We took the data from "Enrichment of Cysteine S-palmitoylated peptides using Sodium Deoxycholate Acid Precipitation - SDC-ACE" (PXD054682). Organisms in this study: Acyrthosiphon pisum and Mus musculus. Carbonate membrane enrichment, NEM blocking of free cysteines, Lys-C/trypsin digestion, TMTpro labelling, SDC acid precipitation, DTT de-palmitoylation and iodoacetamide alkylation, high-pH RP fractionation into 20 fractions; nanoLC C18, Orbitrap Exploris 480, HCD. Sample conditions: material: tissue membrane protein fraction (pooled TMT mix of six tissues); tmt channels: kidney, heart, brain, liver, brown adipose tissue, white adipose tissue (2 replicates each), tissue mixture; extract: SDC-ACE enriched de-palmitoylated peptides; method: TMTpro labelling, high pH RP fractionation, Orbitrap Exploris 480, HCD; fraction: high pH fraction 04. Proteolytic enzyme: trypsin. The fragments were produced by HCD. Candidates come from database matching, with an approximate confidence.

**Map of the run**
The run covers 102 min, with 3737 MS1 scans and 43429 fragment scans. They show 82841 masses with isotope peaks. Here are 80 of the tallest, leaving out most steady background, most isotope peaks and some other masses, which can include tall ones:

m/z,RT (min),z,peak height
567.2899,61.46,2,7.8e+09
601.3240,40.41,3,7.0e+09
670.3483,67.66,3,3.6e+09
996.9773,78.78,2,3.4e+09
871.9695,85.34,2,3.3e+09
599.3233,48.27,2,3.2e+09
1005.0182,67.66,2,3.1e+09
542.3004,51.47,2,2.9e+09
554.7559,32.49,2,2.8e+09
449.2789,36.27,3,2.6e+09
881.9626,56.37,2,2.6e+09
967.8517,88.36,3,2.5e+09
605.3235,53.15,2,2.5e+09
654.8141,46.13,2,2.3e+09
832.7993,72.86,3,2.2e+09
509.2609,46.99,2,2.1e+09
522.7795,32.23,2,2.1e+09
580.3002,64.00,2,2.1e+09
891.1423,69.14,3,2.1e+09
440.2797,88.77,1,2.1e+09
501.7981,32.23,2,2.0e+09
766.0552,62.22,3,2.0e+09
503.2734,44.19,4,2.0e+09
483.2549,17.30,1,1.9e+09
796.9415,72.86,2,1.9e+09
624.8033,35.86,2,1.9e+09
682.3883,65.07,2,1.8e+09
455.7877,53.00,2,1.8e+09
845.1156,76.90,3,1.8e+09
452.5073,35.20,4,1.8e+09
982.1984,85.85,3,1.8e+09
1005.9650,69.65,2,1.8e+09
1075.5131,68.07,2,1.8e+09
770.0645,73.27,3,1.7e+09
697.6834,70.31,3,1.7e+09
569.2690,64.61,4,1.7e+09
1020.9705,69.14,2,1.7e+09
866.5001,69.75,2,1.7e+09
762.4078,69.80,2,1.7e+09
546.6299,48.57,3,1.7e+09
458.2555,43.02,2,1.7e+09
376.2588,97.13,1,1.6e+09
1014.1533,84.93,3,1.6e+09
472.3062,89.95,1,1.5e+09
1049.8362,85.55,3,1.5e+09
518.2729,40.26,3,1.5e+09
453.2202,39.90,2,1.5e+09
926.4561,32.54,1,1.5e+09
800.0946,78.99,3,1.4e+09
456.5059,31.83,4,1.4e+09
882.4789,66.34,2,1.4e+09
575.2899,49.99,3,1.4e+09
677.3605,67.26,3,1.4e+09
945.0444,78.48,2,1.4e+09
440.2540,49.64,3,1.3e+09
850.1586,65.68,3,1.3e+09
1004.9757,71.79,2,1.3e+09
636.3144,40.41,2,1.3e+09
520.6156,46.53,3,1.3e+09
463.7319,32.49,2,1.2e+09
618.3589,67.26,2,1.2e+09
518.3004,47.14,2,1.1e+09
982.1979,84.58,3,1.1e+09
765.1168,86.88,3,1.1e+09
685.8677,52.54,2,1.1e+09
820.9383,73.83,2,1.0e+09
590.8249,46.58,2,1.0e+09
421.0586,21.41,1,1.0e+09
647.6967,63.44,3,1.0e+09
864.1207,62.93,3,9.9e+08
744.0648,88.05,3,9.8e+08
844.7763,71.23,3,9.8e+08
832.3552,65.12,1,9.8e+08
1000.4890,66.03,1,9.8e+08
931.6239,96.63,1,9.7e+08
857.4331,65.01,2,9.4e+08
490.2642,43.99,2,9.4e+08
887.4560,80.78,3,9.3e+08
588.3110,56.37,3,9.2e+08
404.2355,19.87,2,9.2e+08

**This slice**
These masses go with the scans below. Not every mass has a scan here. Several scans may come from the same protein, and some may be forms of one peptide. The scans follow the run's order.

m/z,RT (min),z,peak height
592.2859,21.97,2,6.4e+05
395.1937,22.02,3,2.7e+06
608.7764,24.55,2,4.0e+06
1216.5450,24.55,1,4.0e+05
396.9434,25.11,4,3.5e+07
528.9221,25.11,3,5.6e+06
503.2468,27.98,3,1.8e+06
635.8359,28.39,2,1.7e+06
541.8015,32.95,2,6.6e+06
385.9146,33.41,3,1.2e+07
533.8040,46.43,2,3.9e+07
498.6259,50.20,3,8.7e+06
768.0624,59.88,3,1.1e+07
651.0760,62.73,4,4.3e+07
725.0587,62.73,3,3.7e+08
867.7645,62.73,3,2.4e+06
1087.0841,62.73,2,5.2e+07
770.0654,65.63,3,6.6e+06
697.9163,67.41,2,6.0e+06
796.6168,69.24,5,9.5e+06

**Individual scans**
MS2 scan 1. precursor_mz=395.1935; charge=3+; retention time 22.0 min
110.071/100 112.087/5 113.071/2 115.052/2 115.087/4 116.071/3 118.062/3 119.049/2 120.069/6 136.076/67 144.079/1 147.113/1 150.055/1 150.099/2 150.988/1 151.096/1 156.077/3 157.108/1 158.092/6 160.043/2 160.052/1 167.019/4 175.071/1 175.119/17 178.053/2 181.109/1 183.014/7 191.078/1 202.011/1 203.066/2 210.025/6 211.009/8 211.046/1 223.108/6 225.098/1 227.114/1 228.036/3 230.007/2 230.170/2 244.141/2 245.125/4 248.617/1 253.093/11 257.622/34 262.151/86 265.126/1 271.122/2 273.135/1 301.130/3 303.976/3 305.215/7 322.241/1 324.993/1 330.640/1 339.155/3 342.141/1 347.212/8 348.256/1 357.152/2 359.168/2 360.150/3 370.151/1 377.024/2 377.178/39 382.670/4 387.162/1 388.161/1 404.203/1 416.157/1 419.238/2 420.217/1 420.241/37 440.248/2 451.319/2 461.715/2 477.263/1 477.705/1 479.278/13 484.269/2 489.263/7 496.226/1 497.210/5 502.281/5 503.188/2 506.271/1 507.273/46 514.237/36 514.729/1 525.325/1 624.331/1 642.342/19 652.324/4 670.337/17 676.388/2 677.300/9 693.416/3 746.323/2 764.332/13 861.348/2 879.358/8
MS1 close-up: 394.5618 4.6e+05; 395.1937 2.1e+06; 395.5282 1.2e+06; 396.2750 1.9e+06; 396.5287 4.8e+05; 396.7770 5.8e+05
Candidate: [TMTpro]-DSYHDSR, probability 99%
Fragment ions: immonium H = 110.071 | immonium R-NH3 = 112.087 | immonium Y = 136.076 | y1-H2O = 157.108 | y1-NH3 = 158.092 | int. DS-CO = 175.071 | y1 = 175.119 | int. DS = 203.066 | int. HD-CO = 225.098 | y2-H2O = 244.141 | y2-NH3 = 245.125 | y4-H2O²⁺ = 248.617 | int. HD = 253.093 | y4²⁺ = 257.622 | y2 = 262.151 | int. YH-CO = 273.135 | int. YH = 301.130 | tag ion = 305.215 | y5-NH3²⁺ = 330.640 | y5²⁺ = 339.155 | y3-H2O = 359.168 | y3-NH3 = 360.150 | int. SYH-H2O = 370.151 | y3 = 377.178 | y6²⁺ = 382.670 | int. SYH = 388.161 | b4²⁺ = 404.203 | int. YHD = 416.157 | b1 = 420.241 | b5²⁺ = 461.715 | a2 = 479.278 | b2-H2O = 489.263 | y4-H2O = 496.226 | y4-NH3 = 497.210 | int. SYHD = 503.188 | b2 = 507.273 | y4 = 514.237 | a3 = 642.342 | b3-H2O = 652.324 | b3 = 670.337 | y5 = 677.300 | y6-H2O = 746.323 | y6 = 764.332

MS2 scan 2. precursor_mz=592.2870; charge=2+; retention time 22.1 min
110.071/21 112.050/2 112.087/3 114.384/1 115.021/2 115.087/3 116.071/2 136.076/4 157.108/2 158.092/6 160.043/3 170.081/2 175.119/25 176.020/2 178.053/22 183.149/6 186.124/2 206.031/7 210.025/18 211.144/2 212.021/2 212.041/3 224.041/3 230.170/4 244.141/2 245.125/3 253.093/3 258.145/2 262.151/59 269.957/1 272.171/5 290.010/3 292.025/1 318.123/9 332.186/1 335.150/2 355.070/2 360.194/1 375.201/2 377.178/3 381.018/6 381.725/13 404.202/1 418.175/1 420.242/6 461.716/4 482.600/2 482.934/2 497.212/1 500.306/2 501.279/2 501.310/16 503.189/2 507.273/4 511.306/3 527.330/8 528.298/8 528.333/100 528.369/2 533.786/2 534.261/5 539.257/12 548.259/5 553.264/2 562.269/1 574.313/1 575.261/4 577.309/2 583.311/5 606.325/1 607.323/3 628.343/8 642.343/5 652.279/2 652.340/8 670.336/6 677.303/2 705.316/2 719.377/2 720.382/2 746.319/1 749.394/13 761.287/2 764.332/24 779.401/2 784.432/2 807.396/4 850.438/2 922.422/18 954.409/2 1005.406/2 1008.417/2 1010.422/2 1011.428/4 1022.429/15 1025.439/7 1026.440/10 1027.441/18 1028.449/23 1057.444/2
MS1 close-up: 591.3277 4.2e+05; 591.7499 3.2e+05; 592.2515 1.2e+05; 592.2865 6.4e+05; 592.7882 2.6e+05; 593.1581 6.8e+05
Same neutral mass as scan 1, in a different charge state and at about the same time. The peaks in common include scan 1's b3, b4²⁺, b5²⁺, y1, y2, y3, y5 and y6.
Candidate: [TMTpro]-DSYHDSR, probability 98%
Fragment ions: immonium H = 110.071 | immonium R-NH3 = 112.087 | immonium Y = 136.076 | y1-H2O = 157.108 | y1-NH3 = 158.092 | y1 = 175.119 | y2-H2O = 244.141 | y2-NH3 = 245.125 | y2 = 262.151 | y3 = 377.178 | b4²⁺ = 404.202 | b1 = 420.242 | b5²⁺ = 461.716 | y4-NH3 = 497.212 | int. SYHD = 503.189 | b2 = 507.273 | a3 = 642.343 | b3 = 670.336 | y5 = 677.303 | y6-H2O = 746.319 | y6 = 764.332 | a4 = 779.401 | b4 = 807.396 | b5 = 922.422

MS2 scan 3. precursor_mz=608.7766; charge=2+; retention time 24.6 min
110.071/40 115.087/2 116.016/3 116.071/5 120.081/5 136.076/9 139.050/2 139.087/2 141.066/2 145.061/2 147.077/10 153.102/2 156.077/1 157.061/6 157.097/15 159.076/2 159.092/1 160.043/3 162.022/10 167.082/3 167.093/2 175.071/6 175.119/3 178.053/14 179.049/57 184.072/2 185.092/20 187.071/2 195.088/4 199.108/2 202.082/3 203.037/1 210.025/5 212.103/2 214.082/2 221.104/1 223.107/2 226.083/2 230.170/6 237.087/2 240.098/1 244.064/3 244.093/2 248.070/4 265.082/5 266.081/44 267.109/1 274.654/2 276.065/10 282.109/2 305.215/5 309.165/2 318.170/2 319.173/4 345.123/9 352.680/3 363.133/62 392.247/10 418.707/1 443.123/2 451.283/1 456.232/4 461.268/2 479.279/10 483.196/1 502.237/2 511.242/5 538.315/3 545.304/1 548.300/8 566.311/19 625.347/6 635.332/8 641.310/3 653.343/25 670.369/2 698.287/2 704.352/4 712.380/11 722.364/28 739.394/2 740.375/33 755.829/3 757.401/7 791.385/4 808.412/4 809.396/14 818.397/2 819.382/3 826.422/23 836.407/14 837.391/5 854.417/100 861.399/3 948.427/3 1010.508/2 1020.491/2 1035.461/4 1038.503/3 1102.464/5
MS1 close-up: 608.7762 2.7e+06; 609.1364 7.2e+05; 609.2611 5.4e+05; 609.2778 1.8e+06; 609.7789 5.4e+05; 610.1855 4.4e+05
Candidate: [TMTpro]-SSSSSNPSC[Carbamidomethyl], probability 99%
Fragment ions: int. SS-CO = 147.077 | int. SS-H2O = 157.061 | int. PS-CO = 157.097 | int. PS-H2O = 167.082 | int. SS = 175.071 | y1 = 179.049 | int. SN-H2O = 184.072 | int. PS = 185.092 | int. SN = 202.082 | int. NP = 212.103 | y2-H2O = 248.070 | y2 = 266.081 | tag ion = 305.215 | y3-H2O = 345.123 | y3 = 363.133 | b1 = 392.247 | a2 = 451.283 | b2-H2O = 461.268 | b2 = 479.279 | a3 = 538.315 | b3-H2O = 548.300 | b3 = 566.311 | a4 = 625.347 | b4-H2O = 635.332 | b4 = 653.343 | a5 = 712.380 | b5-H2O = 722.364 | b5 = 740.375 | a6 = 826.422 | b6-H2O = 836.407 | b6-NH3 = 837.391 | b6 = 854.417 | a8 = 1010.508 | b8-H2O = 1020.491 | b8 = 1038.503

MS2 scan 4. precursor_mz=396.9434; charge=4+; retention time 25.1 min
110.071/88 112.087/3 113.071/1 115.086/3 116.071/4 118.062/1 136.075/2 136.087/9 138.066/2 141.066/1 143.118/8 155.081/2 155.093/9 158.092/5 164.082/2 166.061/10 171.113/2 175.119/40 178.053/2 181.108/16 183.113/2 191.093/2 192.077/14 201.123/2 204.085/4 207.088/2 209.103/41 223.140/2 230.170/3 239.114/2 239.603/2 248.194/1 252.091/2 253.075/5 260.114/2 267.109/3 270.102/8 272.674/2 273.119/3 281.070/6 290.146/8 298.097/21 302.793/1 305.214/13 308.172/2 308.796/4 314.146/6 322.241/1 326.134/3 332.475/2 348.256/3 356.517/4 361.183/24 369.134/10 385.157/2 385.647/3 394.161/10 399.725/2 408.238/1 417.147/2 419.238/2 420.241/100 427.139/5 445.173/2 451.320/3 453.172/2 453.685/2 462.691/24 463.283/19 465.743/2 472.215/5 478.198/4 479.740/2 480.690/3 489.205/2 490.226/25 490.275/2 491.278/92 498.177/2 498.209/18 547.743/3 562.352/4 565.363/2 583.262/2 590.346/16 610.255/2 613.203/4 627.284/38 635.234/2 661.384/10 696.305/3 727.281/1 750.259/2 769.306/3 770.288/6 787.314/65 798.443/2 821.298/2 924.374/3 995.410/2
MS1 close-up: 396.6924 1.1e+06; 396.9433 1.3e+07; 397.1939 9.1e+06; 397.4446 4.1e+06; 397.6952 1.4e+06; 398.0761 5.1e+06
Candidate: [TMTpro]-DAVAHC[Carbamidomethyl]HEADR, probability 99%
Fragment ions: immonium H = 110.071 | immonium R-NH3 = 112.087 | int. AV-CO = 143.118 | y1-NH3 = 158.092 | int. AV = 171.113 | y1 = 175.119 | int. AH-CO = 181.108 | int. AH = 209.103 | int. HE-CO = 239.114 | int. HE = 267.109 | int. HC[Carbamidomethyl]-CO = 270.102 | y2-NH3 = 273.119 | y2 = 290.146 | int. HC[Carbamidomethyl] = 298.097 | tag ion = 305.214 | int. VAH = 308.172 | y7³⁺ = 308.796 | y5²⁺ = 314.146 | y8³⁺ = 332.475 | y3 = 361.183 | int. AHC[Carbamidomethyl] = 369.134 | y6-H2O²⁺ = 385.157 | y6-NH3²⁺ = 385.647 | y6²⁺ = 394.161 | b5²⁺ = 399.725 | b1 = 420.241 | int. C[Carbamidomethyl]HE = 427.139 | int. HEAD = 453.172 | y7-H2O²⁺ = 453.685 | y7²⁺ = 462.691 | a2 = 463.283 | y4-H2O = 472.215 | b6²⁺ = 479.740 | y8-H2O²⁺ = 489.205 | y4 = 490.226 | b2 = 491.278 | int. C[Carbamidomethyl]HEA = 498.177 | y8²⁺ = 498.209 | y9²⁺ = 547.743 | a3 = 562.352 | y10²⁺ = 583.262 | b3 = 590.346 | y5-NH3 = 610.255 | y5 = 627.284 | b4 = 661.384 | y6-H2O = 769.306 | y6-NH3 = 770.288 | y6 = 787.314 | b5 = 798.443 | y7 = 924.374 | y8 = 995.410

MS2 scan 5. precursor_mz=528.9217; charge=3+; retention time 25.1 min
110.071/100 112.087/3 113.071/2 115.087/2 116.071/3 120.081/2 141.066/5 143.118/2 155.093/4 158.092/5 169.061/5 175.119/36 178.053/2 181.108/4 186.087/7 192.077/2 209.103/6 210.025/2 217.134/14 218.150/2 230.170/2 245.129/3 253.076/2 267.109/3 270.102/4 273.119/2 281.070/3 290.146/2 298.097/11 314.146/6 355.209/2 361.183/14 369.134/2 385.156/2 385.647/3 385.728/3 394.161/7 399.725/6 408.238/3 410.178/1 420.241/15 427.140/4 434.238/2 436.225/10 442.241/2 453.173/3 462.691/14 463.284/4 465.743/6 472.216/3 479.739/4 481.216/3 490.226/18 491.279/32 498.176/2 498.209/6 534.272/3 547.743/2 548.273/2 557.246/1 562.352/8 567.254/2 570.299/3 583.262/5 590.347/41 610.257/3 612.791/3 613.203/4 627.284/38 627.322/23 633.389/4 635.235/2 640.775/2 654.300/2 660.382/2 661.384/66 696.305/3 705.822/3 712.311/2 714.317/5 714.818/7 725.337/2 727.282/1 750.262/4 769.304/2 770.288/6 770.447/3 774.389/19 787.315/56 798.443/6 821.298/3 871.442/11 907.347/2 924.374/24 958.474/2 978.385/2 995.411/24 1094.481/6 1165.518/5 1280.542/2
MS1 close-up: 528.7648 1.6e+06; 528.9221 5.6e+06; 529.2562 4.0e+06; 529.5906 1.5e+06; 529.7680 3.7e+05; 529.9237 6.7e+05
Same neutral mass as scan 4, at another charge and at about the same time. The peaks in common include scan 4's y6, y6²⁺, y7, y7²⁺, y8, y8²⁺, y9²⁺ and y10²⁺.
Candidate: [TMTpro]-DAVAHC[Carbamidomethyl]HEADR, probability 99%
Fragment ions: immonium H = 110.071 | immonium R-NH3 = 112.087 | y1-NH3 = 158.092 | y1 = 175.119 | int. AH-CO = 181.108 | int. AH = 209.103 | int. HE = 267.109 | int. HC[Carbamidomethyl]-CO = 270.102 | y2-NH3 = 273.119 | y2 = 290.146 | int. HC[Carbamidomethyl] = 298.097 | y5²⁺ = 314.146 | y3 = 361.183 | int. AHC[Carbamidomethyl] = 369.134 | y6-H2O²⁺ = 385.156 | y6-NH3²⁺ = 385.647 | y6²⁺ = 394.161 | b5²⁺ = 399.725 | b1 = 420.241 | int. C[Carbamidomethyl]HE = 427.140 | int. HEAD = 453.173 | y7²⁺ = 462.691 | a2 = 463.284 | y4-H2O = 472.216 | b6²⁺ = 479.739 | y4 = 490.226 | b2 = 491.279 | int. C[Carbamidomethyl]HEA = 498.176 | y8²⁺ = 498.209 | y9²⁺ = 547.743 | b7²⁺ = 548.273 | a3 = 562.352 | y10²⁺ = 583.262 | b3 = 590.347 | y5-NH3 = 610.257 | b8²⁺ = 612.791 | y5 = 627.284 | a4 = 633.389 | b4 = 661.384 | b10²⁺ = 705.822 | y6-H2O = 769.304 | y6-NH3 = 770.288 | a5 = 770.447 | y6 = 787.315 | b5 = 798.443 | y7-NH3 = 907.347 | y7 = 924.374 | b6 = 958.474 | y8-NH3 = 978.385 | y8 = 995.411 | y9 = 1094.481 | y10 = 1165.518

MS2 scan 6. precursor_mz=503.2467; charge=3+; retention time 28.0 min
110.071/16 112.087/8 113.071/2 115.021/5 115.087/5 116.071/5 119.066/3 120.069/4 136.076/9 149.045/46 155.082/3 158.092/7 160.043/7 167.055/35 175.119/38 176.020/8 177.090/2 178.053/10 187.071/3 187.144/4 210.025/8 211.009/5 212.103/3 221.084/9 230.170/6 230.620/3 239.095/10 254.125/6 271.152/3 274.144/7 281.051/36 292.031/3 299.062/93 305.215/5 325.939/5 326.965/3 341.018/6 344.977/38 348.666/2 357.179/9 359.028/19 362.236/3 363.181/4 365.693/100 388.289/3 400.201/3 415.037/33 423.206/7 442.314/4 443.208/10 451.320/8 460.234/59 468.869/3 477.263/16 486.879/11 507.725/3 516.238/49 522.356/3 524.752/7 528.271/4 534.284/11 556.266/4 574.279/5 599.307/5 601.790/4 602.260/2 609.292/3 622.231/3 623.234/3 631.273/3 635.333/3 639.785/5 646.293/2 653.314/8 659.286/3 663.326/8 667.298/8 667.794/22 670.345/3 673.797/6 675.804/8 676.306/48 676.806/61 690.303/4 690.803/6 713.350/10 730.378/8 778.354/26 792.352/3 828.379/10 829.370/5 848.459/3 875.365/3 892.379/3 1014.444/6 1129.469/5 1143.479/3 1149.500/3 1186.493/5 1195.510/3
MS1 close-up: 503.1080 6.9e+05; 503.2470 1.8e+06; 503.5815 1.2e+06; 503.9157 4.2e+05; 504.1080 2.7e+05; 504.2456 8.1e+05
Candidate: [TMTpro]-GDGEDNRPGMR, probability 99%
Fragment ions: immonium R-NH3 = 112.087 | y1-NH3 = 158.092 | y1 = 175.119 | y4²⁺ = 230.620 | tag ion = 305.215 | y6-NH3²⁺ = 357.179 | b1 = 362.236 | y3 = 363.181 | y6²⁺ = 365.693 | y7²⁺ = 423.206 | y4-NH3 = 443.208 | y4 = 460.234 | b2 = 477.263 | y9-NH3²⁺ = 507.725 | y9²⁺ = 516.238 | b7²⁺ = 524.752 | b3 = 534.284 | y5-NH3 = 599.307 | b9²⁺ = 601.790 | a4 = 635.333 | b4 = 663.326 | y6-NH3 = 713.350 | y6 = 730.378 | b5 = 778.354 | y7-NH3 = 828.379 | b6-NH3 = 875.365 | y9-NH3 = 1014.444 | y10-NH3 = 1129.469

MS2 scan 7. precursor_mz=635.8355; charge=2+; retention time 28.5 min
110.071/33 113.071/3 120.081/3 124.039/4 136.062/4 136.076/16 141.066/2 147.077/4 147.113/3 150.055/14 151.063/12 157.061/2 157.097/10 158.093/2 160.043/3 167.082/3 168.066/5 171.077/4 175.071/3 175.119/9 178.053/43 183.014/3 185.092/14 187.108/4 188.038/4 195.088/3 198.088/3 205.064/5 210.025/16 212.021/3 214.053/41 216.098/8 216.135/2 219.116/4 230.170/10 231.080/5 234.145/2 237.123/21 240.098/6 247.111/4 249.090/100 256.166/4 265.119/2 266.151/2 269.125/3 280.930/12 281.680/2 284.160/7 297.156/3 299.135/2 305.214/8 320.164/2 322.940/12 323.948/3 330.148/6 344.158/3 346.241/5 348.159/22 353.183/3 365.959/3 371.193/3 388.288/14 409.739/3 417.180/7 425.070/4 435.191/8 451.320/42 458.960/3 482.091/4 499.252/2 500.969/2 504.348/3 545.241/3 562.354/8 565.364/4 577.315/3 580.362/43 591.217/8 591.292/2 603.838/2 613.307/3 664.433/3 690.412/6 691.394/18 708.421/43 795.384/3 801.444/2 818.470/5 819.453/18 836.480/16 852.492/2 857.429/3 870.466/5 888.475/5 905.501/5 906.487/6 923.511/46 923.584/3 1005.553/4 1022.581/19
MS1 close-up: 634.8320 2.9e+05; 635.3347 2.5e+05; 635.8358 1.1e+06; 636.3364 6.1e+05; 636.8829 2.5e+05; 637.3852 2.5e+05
Candidate: TM[Oxidation]VSQQEK[TMTpro], probability 99%
Fragment ions: b2-CH4SO = 185.092 | int. VS = 187.108 | int. SQ-H2O = 198.088 | int. SQ = 216.098 | int. M[Oxidation]V-CO = 219.116 | b2-H2O = 231.080 | int. M[Oxidation]V = 247.111 | b2 = 249.090 | b3-CH4SO = 284.160 | tag ion = 305.214 | a3 = 320.164 | b3-H2O = 330.148 | int. SQQ = 344.158 | b3 = 348.159 | b4-CH4SO = 371.193 | y4-H2O²⁺ = 409.739 | b4-H2O = 417.180 | b4 = 435.191 | y1 = 451.320 | b5-CH4SO = 499.252 | b5-H2O = 545.241 | y2-H2O = 562.354 | y2 = 580.362 | prec-CH4SO²⁺ = 603.838 | y3-H2O = 690.412 | y3-NH3 = 691.394 | y3 = 708.421 | y4-H2O = 818.470 | y4-NH3 = 819.453 | y4 = 836.480 | y5-H2O = 905.501 | y5-NH3 = 906.487 | y5 = 923.511 | y6-NH3 = 1005.553 | y6 = 1022.581

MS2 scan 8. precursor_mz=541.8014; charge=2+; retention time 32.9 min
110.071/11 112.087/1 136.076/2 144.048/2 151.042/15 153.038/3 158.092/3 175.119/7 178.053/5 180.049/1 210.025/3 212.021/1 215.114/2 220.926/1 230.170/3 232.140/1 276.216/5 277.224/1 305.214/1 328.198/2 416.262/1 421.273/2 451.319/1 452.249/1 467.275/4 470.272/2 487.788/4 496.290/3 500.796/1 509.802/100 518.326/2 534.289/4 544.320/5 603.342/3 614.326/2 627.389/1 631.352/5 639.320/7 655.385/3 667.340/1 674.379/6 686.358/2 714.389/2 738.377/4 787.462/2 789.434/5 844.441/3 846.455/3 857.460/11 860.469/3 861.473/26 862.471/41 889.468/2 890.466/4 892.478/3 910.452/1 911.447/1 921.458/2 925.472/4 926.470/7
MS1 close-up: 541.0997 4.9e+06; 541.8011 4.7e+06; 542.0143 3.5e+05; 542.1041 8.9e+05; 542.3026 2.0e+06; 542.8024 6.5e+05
Candidate: [TMTpro]-M[Oxidation]SQALGR, probability 90%
Fragment ions: immonium R-NH3 = 112.087 | y1-NH3 = 158.092 | y1 = 175.119 | y2-NH3 = 215.114 | y2 = 232.140 | tag ion = 305.214 | y3-NH3 = 328.198 | y4 = 416.262 | b1 = 452.249 | prec-CH4SO²⁺ = 509.802 | y5 = 544.320 | b3-CH4SO = 603.342 | y6-NH3 = 614.326 | y6 = 631.352 | b3 = 667.340 | b4-CH4SO = 674.379 | b4 = 738.377 | b5-CH4SO = 787.462 | b6-H2O = 890.466

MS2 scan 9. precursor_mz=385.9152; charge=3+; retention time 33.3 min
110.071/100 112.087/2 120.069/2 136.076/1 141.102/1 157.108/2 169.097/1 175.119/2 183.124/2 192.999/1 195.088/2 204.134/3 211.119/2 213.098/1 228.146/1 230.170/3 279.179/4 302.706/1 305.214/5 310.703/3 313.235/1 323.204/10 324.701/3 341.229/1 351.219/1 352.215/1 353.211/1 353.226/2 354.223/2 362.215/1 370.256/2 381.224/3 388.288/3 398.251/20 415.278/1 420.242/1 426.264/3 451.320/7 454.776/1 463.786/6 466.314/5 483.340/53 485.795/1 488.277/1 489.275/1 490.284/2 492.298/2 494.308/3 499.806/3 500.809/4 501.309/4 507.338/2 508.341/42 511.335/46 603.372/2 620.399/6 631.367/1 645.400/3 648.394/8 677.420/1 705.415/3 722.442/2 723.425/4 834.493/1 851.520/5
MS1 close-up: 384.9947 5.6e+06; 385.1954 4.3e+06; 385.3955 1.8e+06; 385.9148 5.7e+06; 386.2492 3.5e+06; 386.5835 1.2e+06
Candidate: RALGLHGK[TMTpro], probability 99%
Fragment ions: immonium H = 110.071 | immonium R-NH3 = 112.087 | int. HG = 195.088 | b2-NH3 = 211.119 | b2 = 228.146 | tag ion = 305.214 | a3 = 313.235 | y3²⁺ = 323.204 | b6²⁺ = 324.701 | b3 = 341.229 | b7²⁺ = 353.211 | a4 = 370.256 | b4-NH3 = 381.224 | b4 = 398.251 | y1 = 451.320 | a5 = 483.340 | b5-NH3 = 494.308 | y2 = 508.341 | b5 = 511.335 | a6 = 620.399 | b6-NH3 = 631.367 | y3 = 645.400 | b6 = 648.394 | a7 = 677.420 | b7 = 705.415

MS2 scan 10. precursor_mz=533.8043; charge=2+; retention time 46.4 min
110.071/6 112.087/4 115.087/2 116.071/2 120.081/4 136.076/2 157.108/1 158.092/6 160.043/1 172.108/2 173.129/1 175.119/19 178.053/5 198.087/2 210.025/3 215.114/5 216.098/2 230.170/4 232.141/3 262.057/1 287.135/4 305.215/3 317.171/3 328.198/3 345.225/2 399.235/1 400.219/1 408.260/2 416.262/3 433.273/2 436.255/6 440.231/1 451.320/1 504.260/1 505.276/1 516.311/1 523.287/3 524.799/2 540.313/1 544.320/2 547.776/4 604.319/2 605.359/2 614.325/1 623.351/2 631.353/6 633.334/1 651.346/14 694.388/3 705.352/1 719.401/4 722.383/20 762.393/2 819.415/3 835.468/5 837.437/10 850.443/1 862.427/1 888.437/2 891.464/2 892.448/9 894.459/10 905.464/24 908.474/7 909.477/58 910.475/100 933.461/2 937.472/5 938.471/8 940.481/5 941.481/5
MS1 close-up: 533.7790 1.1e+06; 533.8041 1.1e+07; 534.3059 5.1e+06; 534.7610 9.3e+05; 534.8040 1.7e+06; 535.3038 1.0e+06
Compared with scan 8, this peptide measures about 15.99 Da lighter. Recurring here: that scan's y1, y2, y4, y5 and y6. Shifted by that mass: scan 8's b1 to 436.255, b3 to 651.346, b4 to 722.383.
Candidate: [TMTpro]-MSQALGR, probability 99%
Fragment ions: immonium R-NH3 = 112.087 | y1-H2O = 157.108 | y1-NH3 = 158.092 | y1 = 175.119 | y2-NH3 = 215.114 | y2 = 232.141 | int. SQA = 287.135 | tag ion = 305.215 | y3-NH3 = 328.198 | y3 = 345.225 | y4-NH3 = 399.235 | int. SQAL = 400.219 | a1 = 408.260 | y4 = 416.262 | b1 = 436.255 | b2-H2O = 505.276 | b2 = 523.287 | prec-H2O²⁺ = 524.799 | y5 = 544.320 | y6-NH3 = 614.325 | a3 = 623.351 | y6 = 631.353 | b3-H2O = 633.334 | b3 = 651.346 | a4 = 694.388 | b4-NH3 = 705.352 | b4 = 722.383 | b5 = 835.468

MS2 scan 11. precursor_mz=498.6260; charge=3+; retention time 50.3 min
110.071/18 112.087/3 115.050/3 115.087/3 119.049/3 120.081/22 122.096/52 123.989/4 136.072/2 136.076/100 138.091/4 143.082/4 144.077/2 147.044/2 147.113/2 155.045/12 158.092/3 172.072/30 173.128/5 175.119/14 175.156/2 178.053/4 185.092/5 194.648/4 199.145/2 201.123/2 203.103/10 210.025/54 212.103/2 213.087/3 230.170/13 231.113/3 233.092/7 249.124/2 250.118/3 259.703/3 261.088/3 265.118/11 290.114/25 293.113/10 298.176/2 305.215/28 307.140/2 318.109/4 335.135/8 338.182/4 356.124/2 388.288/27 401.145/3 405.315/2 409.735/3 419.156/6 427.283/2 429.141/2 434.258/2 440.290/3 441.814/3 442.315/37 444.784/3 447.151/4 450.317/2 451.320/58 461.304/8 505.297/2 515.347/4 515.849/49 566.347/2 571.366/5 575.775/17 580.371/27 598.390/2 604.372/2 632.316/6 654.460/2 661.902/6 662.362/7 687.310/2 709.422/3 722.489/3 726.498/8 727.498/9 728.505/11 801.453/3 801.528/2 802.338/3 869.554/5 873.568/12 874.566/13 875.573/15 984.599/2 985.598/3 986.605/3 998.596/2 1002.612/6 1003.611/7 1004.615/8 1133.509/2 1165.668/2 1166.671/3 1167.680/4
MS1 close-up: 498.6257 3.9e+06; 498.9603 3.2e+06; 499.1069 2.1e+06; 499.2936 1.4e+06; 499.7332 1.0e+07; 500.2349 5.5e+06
Candidate: GNYEFK[TMTpro]K[TMTpro], probability 98%
Fragment ions: immonium F = 120.081 | immonium Y = 136.076 | a2 = 144.077 | b2-NH3 = 155.045 | b2 = 172.072 | tag ion = 305.215 | a3 = 307.140 | b3-NH3 = 318.109 | b3 = 335.135 | y2²⁺ = 442.315 | b4-NH3 = 447.151 | y1 = 451.320 | y3²⁺ = 515.849 | y4-H2O²⁺ = 571.366 | y4²⁺ = 580.371 | y5²⁺ = 661.902 | int. EFK[TMTpro] = 709.422

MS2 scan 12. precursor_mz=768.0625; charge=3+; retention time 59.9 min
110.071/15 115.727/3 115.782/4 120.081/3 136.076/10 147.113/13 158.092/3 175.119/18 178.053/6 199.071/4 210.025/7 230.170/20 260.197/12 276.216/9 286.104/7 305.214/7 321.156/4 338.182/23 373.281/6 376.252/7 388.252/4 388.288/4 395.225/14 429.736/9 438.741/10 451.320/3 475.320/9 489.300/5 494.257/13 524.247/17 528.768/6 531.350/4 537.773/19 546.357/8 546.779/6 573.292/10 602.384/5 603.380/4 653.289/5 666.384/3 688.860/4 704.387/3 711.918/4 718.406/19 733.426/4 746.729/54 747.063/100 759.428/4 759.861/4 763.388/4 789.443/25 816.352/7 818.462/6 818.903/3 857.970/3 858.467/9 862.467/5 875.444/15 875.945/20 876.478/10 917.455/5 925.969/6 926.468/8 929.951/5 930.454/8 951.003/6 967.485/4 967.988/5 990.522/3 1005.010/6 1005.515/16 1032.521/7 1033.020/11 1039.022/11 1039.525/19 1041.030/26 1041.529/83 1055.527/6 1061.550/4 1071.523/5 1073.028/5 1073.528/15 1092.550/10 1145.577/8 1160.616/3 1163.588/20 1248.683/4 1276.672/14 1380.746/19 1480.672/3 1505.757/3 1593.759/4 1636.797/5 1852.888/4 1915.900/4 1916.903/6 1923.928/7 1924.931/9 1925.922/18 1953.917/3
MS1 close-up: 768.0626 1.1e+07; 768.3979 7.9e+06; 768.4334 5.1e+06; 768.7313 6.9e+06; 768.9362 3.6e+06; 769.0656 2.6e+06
Candidate: [TMTpro]-M[Oxidation]TIMEQK[TMTpro]YEGEYR, probability 90%
Fragment ions: immonium Y = 136.076 | y1-NH3 = 158.092 | y1 = 175.119 | tag ion = 305.214 | y2-NH3 = 321.156 | y2 = 338.182 | b2-CH4SO = 489.300 | y4 = 524.247 | b3-CH4SO = 602.384 | y5 = 653.289 | b3 = 666.384 | y8²⁺ = 688.860 | b4-CH4SO = 733.426 | prec-CH4SO³⁺ = 746.729 | prec-CH4SO³⁺ iso1 = 747.063 | y6 = 816.352 | y10²⁺ = 818.903 | b5-CH4SO = 862.467 | y11²⁺ = 875.444 | y11²⁺ iso1 = 875.945 | y12-NH3²⁺ = 917.455 | y12²⁺ = 925.969 | b5 = 926.468 | b6-CH4SO = 990.522 | b12-H2O²⁺ = 1055.527 | y9 = 1505.757 | y10 = 1636.797

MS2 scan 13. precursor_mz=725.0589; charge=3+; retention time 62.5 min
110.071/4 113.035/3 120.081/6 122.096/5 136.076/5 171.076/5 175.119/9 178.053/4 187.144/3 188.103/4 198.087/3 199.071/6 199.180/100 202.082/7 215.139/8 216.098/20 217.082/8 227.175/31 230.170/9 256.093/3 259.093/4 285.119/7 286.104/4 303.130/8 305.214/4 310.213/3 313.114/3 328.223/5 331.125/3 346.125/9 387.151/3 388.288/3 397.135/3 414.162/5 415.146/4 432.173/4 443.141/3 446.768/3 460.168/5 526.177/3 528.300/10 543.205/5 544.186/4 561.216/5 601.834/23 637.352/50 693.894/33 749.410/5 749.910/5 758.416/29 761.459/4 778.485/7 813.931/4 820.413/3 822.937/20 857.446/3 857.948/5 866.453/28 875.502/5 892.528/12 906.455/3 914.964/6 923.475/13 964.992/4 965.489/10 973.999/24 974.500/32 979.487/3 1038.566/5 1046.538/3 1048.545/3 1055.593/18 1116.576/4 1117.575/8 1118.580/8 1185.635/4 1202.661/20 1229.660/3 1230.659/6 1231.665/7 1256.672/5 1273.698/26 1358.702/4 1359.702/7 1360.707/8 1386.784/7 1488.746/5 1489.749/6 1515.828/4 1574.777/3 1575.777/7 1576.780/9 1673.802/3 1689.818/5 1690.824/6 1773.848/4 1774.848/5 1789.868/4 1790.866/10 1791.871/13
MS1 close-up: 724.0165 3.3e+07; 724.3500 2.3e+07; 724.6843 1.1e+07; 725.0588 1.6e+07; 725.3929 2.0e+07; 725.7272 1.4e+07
Candidate: LITNSEEIAFYNGNK[TMTpro]R, probability 99%
Fragment ions: immonium F = 120.081 | immonium Y = 136.076 | y1 = 175.119 | int. IT-CO = 187.144 | int. TN-CO = 188.103 | int. TN-H2O = 198.087 | int. SE-H2O = 199.071 | a2 = 199.180 | int. NS = 202.082 | int. IT = 215.139 | int. TN = 216.098 | int. SE = 217.082 | b2 = 227.175 | int. EE = 259.093 | int. TNS-H2O = 285.119 | int. TNS = 303.130 | tag ion = 305.214 | b3-H2O = 310.213 | int. NSE-H2O = 313.114 | b3 = 328.223 | int. NSE = 331.125 | int. SEE = 346.125 | int. TNSE = 432.173 | y5²⁺ = 446.768 | int. NSEE = 460.168 | y6²⁺ = 528.300 | y7²⁺ = 601.834 | y8²⁺ = 637.352 | y9²⁺ = 693.894 | y10-H2O²⁺ = 749.410 | y10-NH3²⁺ = 749.910 | y10²⁺ = 758.416 | y4-NH3 = 761.459 | y4 = 778.485 | y11-H2O²⁺ = 813.931 | y11²⁺ = 822.937 | y12-H2O²⁺ = 857.446 | y12-NH3²⁺ = 857.948 | y12²⁺ = 866.453 | y5-NH3 = 875.502 | y5 = 892.528 | y13-NH3²⁺ = 914.964 | y13²⁺ = 923.475 | y14-H2O²⁺ = 964.992 | y14-NH3²⁺ = 965.489 | y14²⁺ = 973.999 | y14²⁺ iso1 = 974.500 | y6-NH3 = 1038.566 | y6 = 1055.593 | b10 = 1118.580 | y7-NH3 = 1185.635 | y7 = 1202.661 | y8-NH3 = 1256.672 | y8 = 1273.698 | y9 = 1386.784 | y10 = 1515.828

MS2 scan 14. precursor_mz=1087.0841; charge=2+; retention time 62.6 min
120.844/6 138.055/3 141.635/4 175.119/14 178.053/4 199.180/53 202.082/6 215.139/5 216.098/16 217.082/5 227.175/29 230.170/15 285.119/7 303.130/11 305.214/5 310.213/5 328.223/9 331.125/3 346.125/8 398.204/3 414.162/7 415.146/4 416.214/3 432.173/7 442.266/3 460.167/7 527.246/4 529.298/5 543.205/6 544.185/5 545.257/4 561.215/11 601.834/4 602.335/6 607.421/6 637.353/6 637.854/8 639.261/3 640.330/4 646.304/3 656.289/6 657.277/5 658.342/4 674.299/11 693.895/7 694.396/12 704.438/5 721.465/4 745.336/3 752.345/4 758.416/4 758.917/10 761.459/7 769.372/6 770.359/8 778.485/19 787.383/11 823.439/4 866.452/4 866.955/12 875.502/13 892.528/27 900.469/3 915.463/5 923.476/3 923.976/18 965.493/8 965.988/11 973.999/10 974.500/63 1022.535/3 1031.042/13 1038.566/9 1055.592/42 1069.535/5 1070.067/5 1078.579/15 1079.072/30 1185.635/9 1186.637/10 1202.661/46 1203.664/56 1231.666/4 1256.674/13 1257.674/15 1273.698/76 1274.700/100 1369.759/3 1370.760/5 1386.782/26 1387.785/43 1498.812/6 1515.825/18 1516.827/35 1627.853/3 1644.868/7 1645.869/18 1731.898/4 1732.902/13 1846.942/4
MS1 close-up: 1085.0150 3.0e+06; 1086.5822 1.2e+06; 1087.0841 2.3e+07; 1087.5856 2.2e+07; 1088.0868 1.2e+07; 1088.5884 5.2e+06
Same neutral mass as scan 13, in a different charge state and at about the same time. Recurring here: that scan's y8²⁺, y9, y9²⁺, y10, y10²⁺, y12²⁺, y13²⁺ and y14²⁺.
Candidate: LITNSEEIAFYNGNK[TMTpro]R, probability 99%
Fragment ions: y1 = 175.119 | a2 = 199.180 | int. NS = 202.082 | int. IT = 215.139 | int. TN = 216.098 | int. SE = 217.082 | b2 = 227.175 | int. TNS-H2O = 285.119 | int. TNS = 303.130 | tag ion = 305.214 | b3-H2O = 310.213 | b3 = 328.223 | int. NSE = 331.125 | int. SEE = 346.125 | int. ITNS = 416.214 | int. TNSE = 432.173 | b4 = 442.266 | int. NSEE = 460.167 | b5 = 529.298 | y2 = 607.421 | y8²⁺ = 637.353 | y8²⁺ iso1 = 637.854 | b6-H2O = 640.330 | b6 = 658.342 | y9²⁺ = 693.895 | y9²⁺ iso1 = 694.396 | y3-NH3 = 704.438 | y3 = 721.465 | y10²⁺ = 758.416 | y4-NH3 = 761.459 | b7-H2O = 769.372 | b7-NH3 = 770.359 | y4 = 778.485 | b7 = 787.383 | y12²⁺ = 866.452 | y5-NH3 = 875.502 | y5 = 892.528 | b8 = 900.469 | y13²⁺ = 923.476 | y14-NH3²⁺ = 965.493 | y14-NH3²⁺ iso1 = 965.988 | y14²⁺ = 973.999 | y6-NH3 = 1038.566 | y6 = 1055.592 | prec-NH3²⁺ = 1078.579 | prec-NH3²⁺ iso1 = 1079.072 | y7-NH3 = 1185.635 | y7-NH3 iso1 = 1186.637 | y7 = 1202.661 | y7 iso1 = 1203.664 | y8-NH3 = 1256.674 | y8-NH3 iso1 = 1257.674 | y8 = 1273.698 | y8 iso1 = 1274.700 | y9-NH3 = 1369.759 | y9-NH3 iso1 = 1370.760 | y9 = 1386.782 | y9 iso1 = 1387.785 | y10 = 1515.825 | y11-NH3 = 1627.853 | y11 = 1644.868 | y12 = 1731.898

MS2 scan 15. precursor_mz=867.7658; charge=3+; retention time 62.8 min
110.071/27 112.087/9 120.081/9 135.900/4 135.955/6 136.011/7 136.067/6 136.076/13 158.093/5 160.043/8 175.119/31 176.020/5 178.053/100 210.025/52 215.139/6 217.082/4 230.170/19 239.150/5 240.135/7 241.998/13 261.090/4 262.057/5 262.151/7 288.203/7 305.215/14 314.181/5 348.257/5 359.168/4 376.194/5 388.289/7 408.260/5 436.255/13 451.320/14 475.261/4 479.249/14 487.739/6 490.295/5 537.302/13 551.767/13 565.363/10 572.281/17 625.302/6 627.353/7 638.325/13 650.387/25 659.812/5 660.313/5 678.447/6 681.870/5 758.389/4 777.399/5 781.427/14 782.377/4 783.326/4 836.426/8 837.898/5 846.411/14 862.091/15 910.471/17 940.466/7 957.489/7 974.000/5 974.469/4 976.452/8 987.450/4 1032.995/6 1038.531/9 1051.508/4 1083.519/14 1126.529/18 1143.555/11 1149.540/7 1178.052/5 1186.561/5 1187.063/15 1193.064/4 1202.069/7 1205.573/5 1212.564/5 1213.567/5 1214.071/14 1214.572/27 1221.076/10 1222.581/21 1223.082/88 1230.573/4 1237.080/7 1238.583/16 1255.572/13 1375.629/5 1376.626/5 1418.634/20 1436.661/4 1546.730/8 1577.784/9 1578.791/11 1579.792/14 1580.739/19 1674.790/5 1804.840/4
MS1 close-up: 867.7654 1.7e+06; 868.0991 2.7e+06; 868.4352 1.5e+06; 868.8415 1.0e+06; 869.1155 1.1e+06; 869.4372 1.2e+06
Candidate: MTIMEQK[TMTpro]YEGEYRYVNSR, probability 90%
Fragment ions: immonium R-NH3 = 112.087 | immonium Y = 136.076 | y1-NH3 = 158.093 | y1 = 175.119 | y2 = 262.151 | tag ion = 305.215 | y3-NH3 = 359.168 | y3 = 376.194 | y4 = 475.261 | y7²⁺ = 479.249 | y9²⁺ = 572.281 | y5 = 638.325 | y6-NH3 = 777.399 | prec-NH3³⁺ = 862.091 | y7-NH3 = 940.466 | y7 = 957.489 | y9-NH3 = 1126.529 | y9 = 1143.555 | b17-NH3²⁺ = 1205.573 | y10-NH3 = 1255.572 | y11-NH3 = 1418.634

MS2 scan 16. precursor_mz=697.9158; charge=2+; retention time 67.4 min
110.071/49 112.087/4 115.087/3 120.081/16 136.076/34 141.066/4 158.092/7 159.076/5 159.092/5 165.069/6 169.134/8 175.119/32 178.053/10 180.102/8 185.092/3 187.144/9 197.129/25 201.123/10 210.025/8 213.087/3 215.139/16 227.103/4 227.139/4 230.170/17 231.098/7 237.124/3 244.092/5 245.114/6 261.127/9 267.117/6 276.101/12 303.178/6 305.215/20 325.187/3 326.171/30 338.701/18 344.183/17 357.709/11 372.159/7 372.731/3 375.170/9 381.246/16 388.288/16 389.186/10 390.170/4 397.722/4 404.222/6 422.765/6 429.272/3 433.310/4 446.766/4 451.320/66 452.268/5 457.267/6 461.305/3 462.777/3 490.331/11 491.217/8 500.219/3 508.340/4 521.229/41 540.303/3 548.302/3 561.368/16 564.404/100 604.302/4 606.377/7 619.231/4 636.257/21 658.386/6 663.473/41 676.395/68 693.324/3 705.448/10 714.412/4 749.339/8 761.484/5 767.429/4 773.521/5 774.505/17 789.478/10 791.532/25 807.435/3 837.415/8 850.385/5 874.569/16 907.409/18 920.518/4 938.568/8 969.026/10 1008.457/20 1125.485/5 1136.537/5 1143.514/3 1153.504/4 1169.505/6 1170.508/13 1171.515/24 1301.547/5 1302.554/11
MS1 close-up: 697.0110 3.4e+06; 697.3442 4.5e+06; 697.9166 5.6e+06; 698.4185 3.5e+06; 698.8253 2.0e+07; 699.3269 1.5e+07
Candidate: ITELM[Oxidation]QVLK[TMTpro], probability 99%
Fragment ions: a2 = 187.144 | b2-H2O = 197.129 | b2 = 215.139 | tag ion = 305.215 | b3-H2O = 326.171 | b3 = 344.183 | int. ELM[Oxidation]-H2O = 372.159 | int. M[Oxidation]QV = 375.170 | int. LM[Oxidation]Q = 389.186 | int. ELM[Oxidation] = 390.170 | a4 = 429.272 | y1-H2O = 433.310 | y1 = 451.320 | b4 = 457.267 | int. TELM[Oxidation] = 491.217 | b5-CH4SO = 540.303 | y2 = 564.404 | b5 = 604.302 | y3 = 663.473 | b7-CH4SO = 767.429 | y4-H2O = 773.521 | y4-NH3 = 774.505 | y4 = 791.532 | y5-CH4SO = 874.569 | y5 = 938.568

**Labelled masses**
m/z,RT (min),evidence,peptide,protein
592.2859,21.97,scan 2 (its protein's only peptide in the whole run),[TMTpro]-DSYHDSR,Protein C3orf33 homolog (Q8BN57) (rests on one peptide)
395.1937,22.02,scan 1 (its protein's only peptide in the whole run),[TMTpro]-DSYHDSR,Protein C3orf33 homolog (Q8BN57) (rests on one peptide)
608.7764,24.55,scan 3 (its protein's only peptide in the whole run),[TMTpro]-SSSSSNPSC[Carbamidomethyl],Perm1 (rests on one peptide)
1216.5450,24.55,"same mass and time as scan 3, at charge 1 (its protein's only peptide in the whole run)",[TMTpro]-SSSSSNPSC[Carbamidomethyl],Perm1 (rests on one peptide)
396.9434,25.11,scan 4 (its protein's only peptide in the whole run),[TMTpro]-DAVAHC[Carbamidomethyl]HEADR,Ranbp2 (rests on one peptide)
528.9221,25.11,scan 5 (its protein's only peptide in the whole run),[TMTpro]-DAVAHC[Carbamidomethyl]HEADR,Ranbp2 (rests on one peptide)
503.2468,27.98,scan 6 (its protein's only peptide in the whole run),[TMTpro]-GDGEDNRPGMR,Mkln1 (rests on one peptide)
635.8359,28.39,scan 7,TM[Oxidation]VSQQEK[TMTpro],Abcd3
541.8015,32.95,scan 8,[TMTpro]-M[Oxidation]SQALGR,Abcd3
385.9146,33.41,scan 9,RALGLHGK[TMTpro],Abcd3
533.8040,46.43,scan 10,[TMTpro]-MSQALGR,Abcd3
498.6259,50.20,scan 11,GNYEFK[TMTpro]K[TMTpro],Abcd3
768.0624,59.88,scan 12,[TMTpro]-M[Oxidation]TIMEQK[TMTpro]YEGEYR,Abcd3
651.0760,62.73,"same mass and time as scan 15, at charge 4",MTIMEQK[TMTpro]YEGEYRYVNSR,Abcd3
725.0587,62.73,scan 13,LITNSEEIAFYNGNK[TMTpro]R,Abcd3
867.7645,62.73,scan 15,MTIMEQK[TMTpro]YEGEYRYVNSR,Abcd3
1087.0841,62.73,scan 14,LITNSEEIAFYNGNK[TMTpro]R,Abcd3
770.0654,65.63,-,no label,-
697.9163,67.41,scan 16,ITELM[Oxidation]QVLK[TMTpro],Abcd3
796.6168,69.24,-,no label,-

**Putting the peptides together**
- Scans 7, 8, 9, 10, 11, 12, 13, 14, 15 and 16: 8 peptides of ATP-binding cassette sub-family D member 3 (Abcd3, P55096). These scans cover residues 31-38, 254-287, 367-373, 391-399, 409-416 and 643-649 of its 659 residues.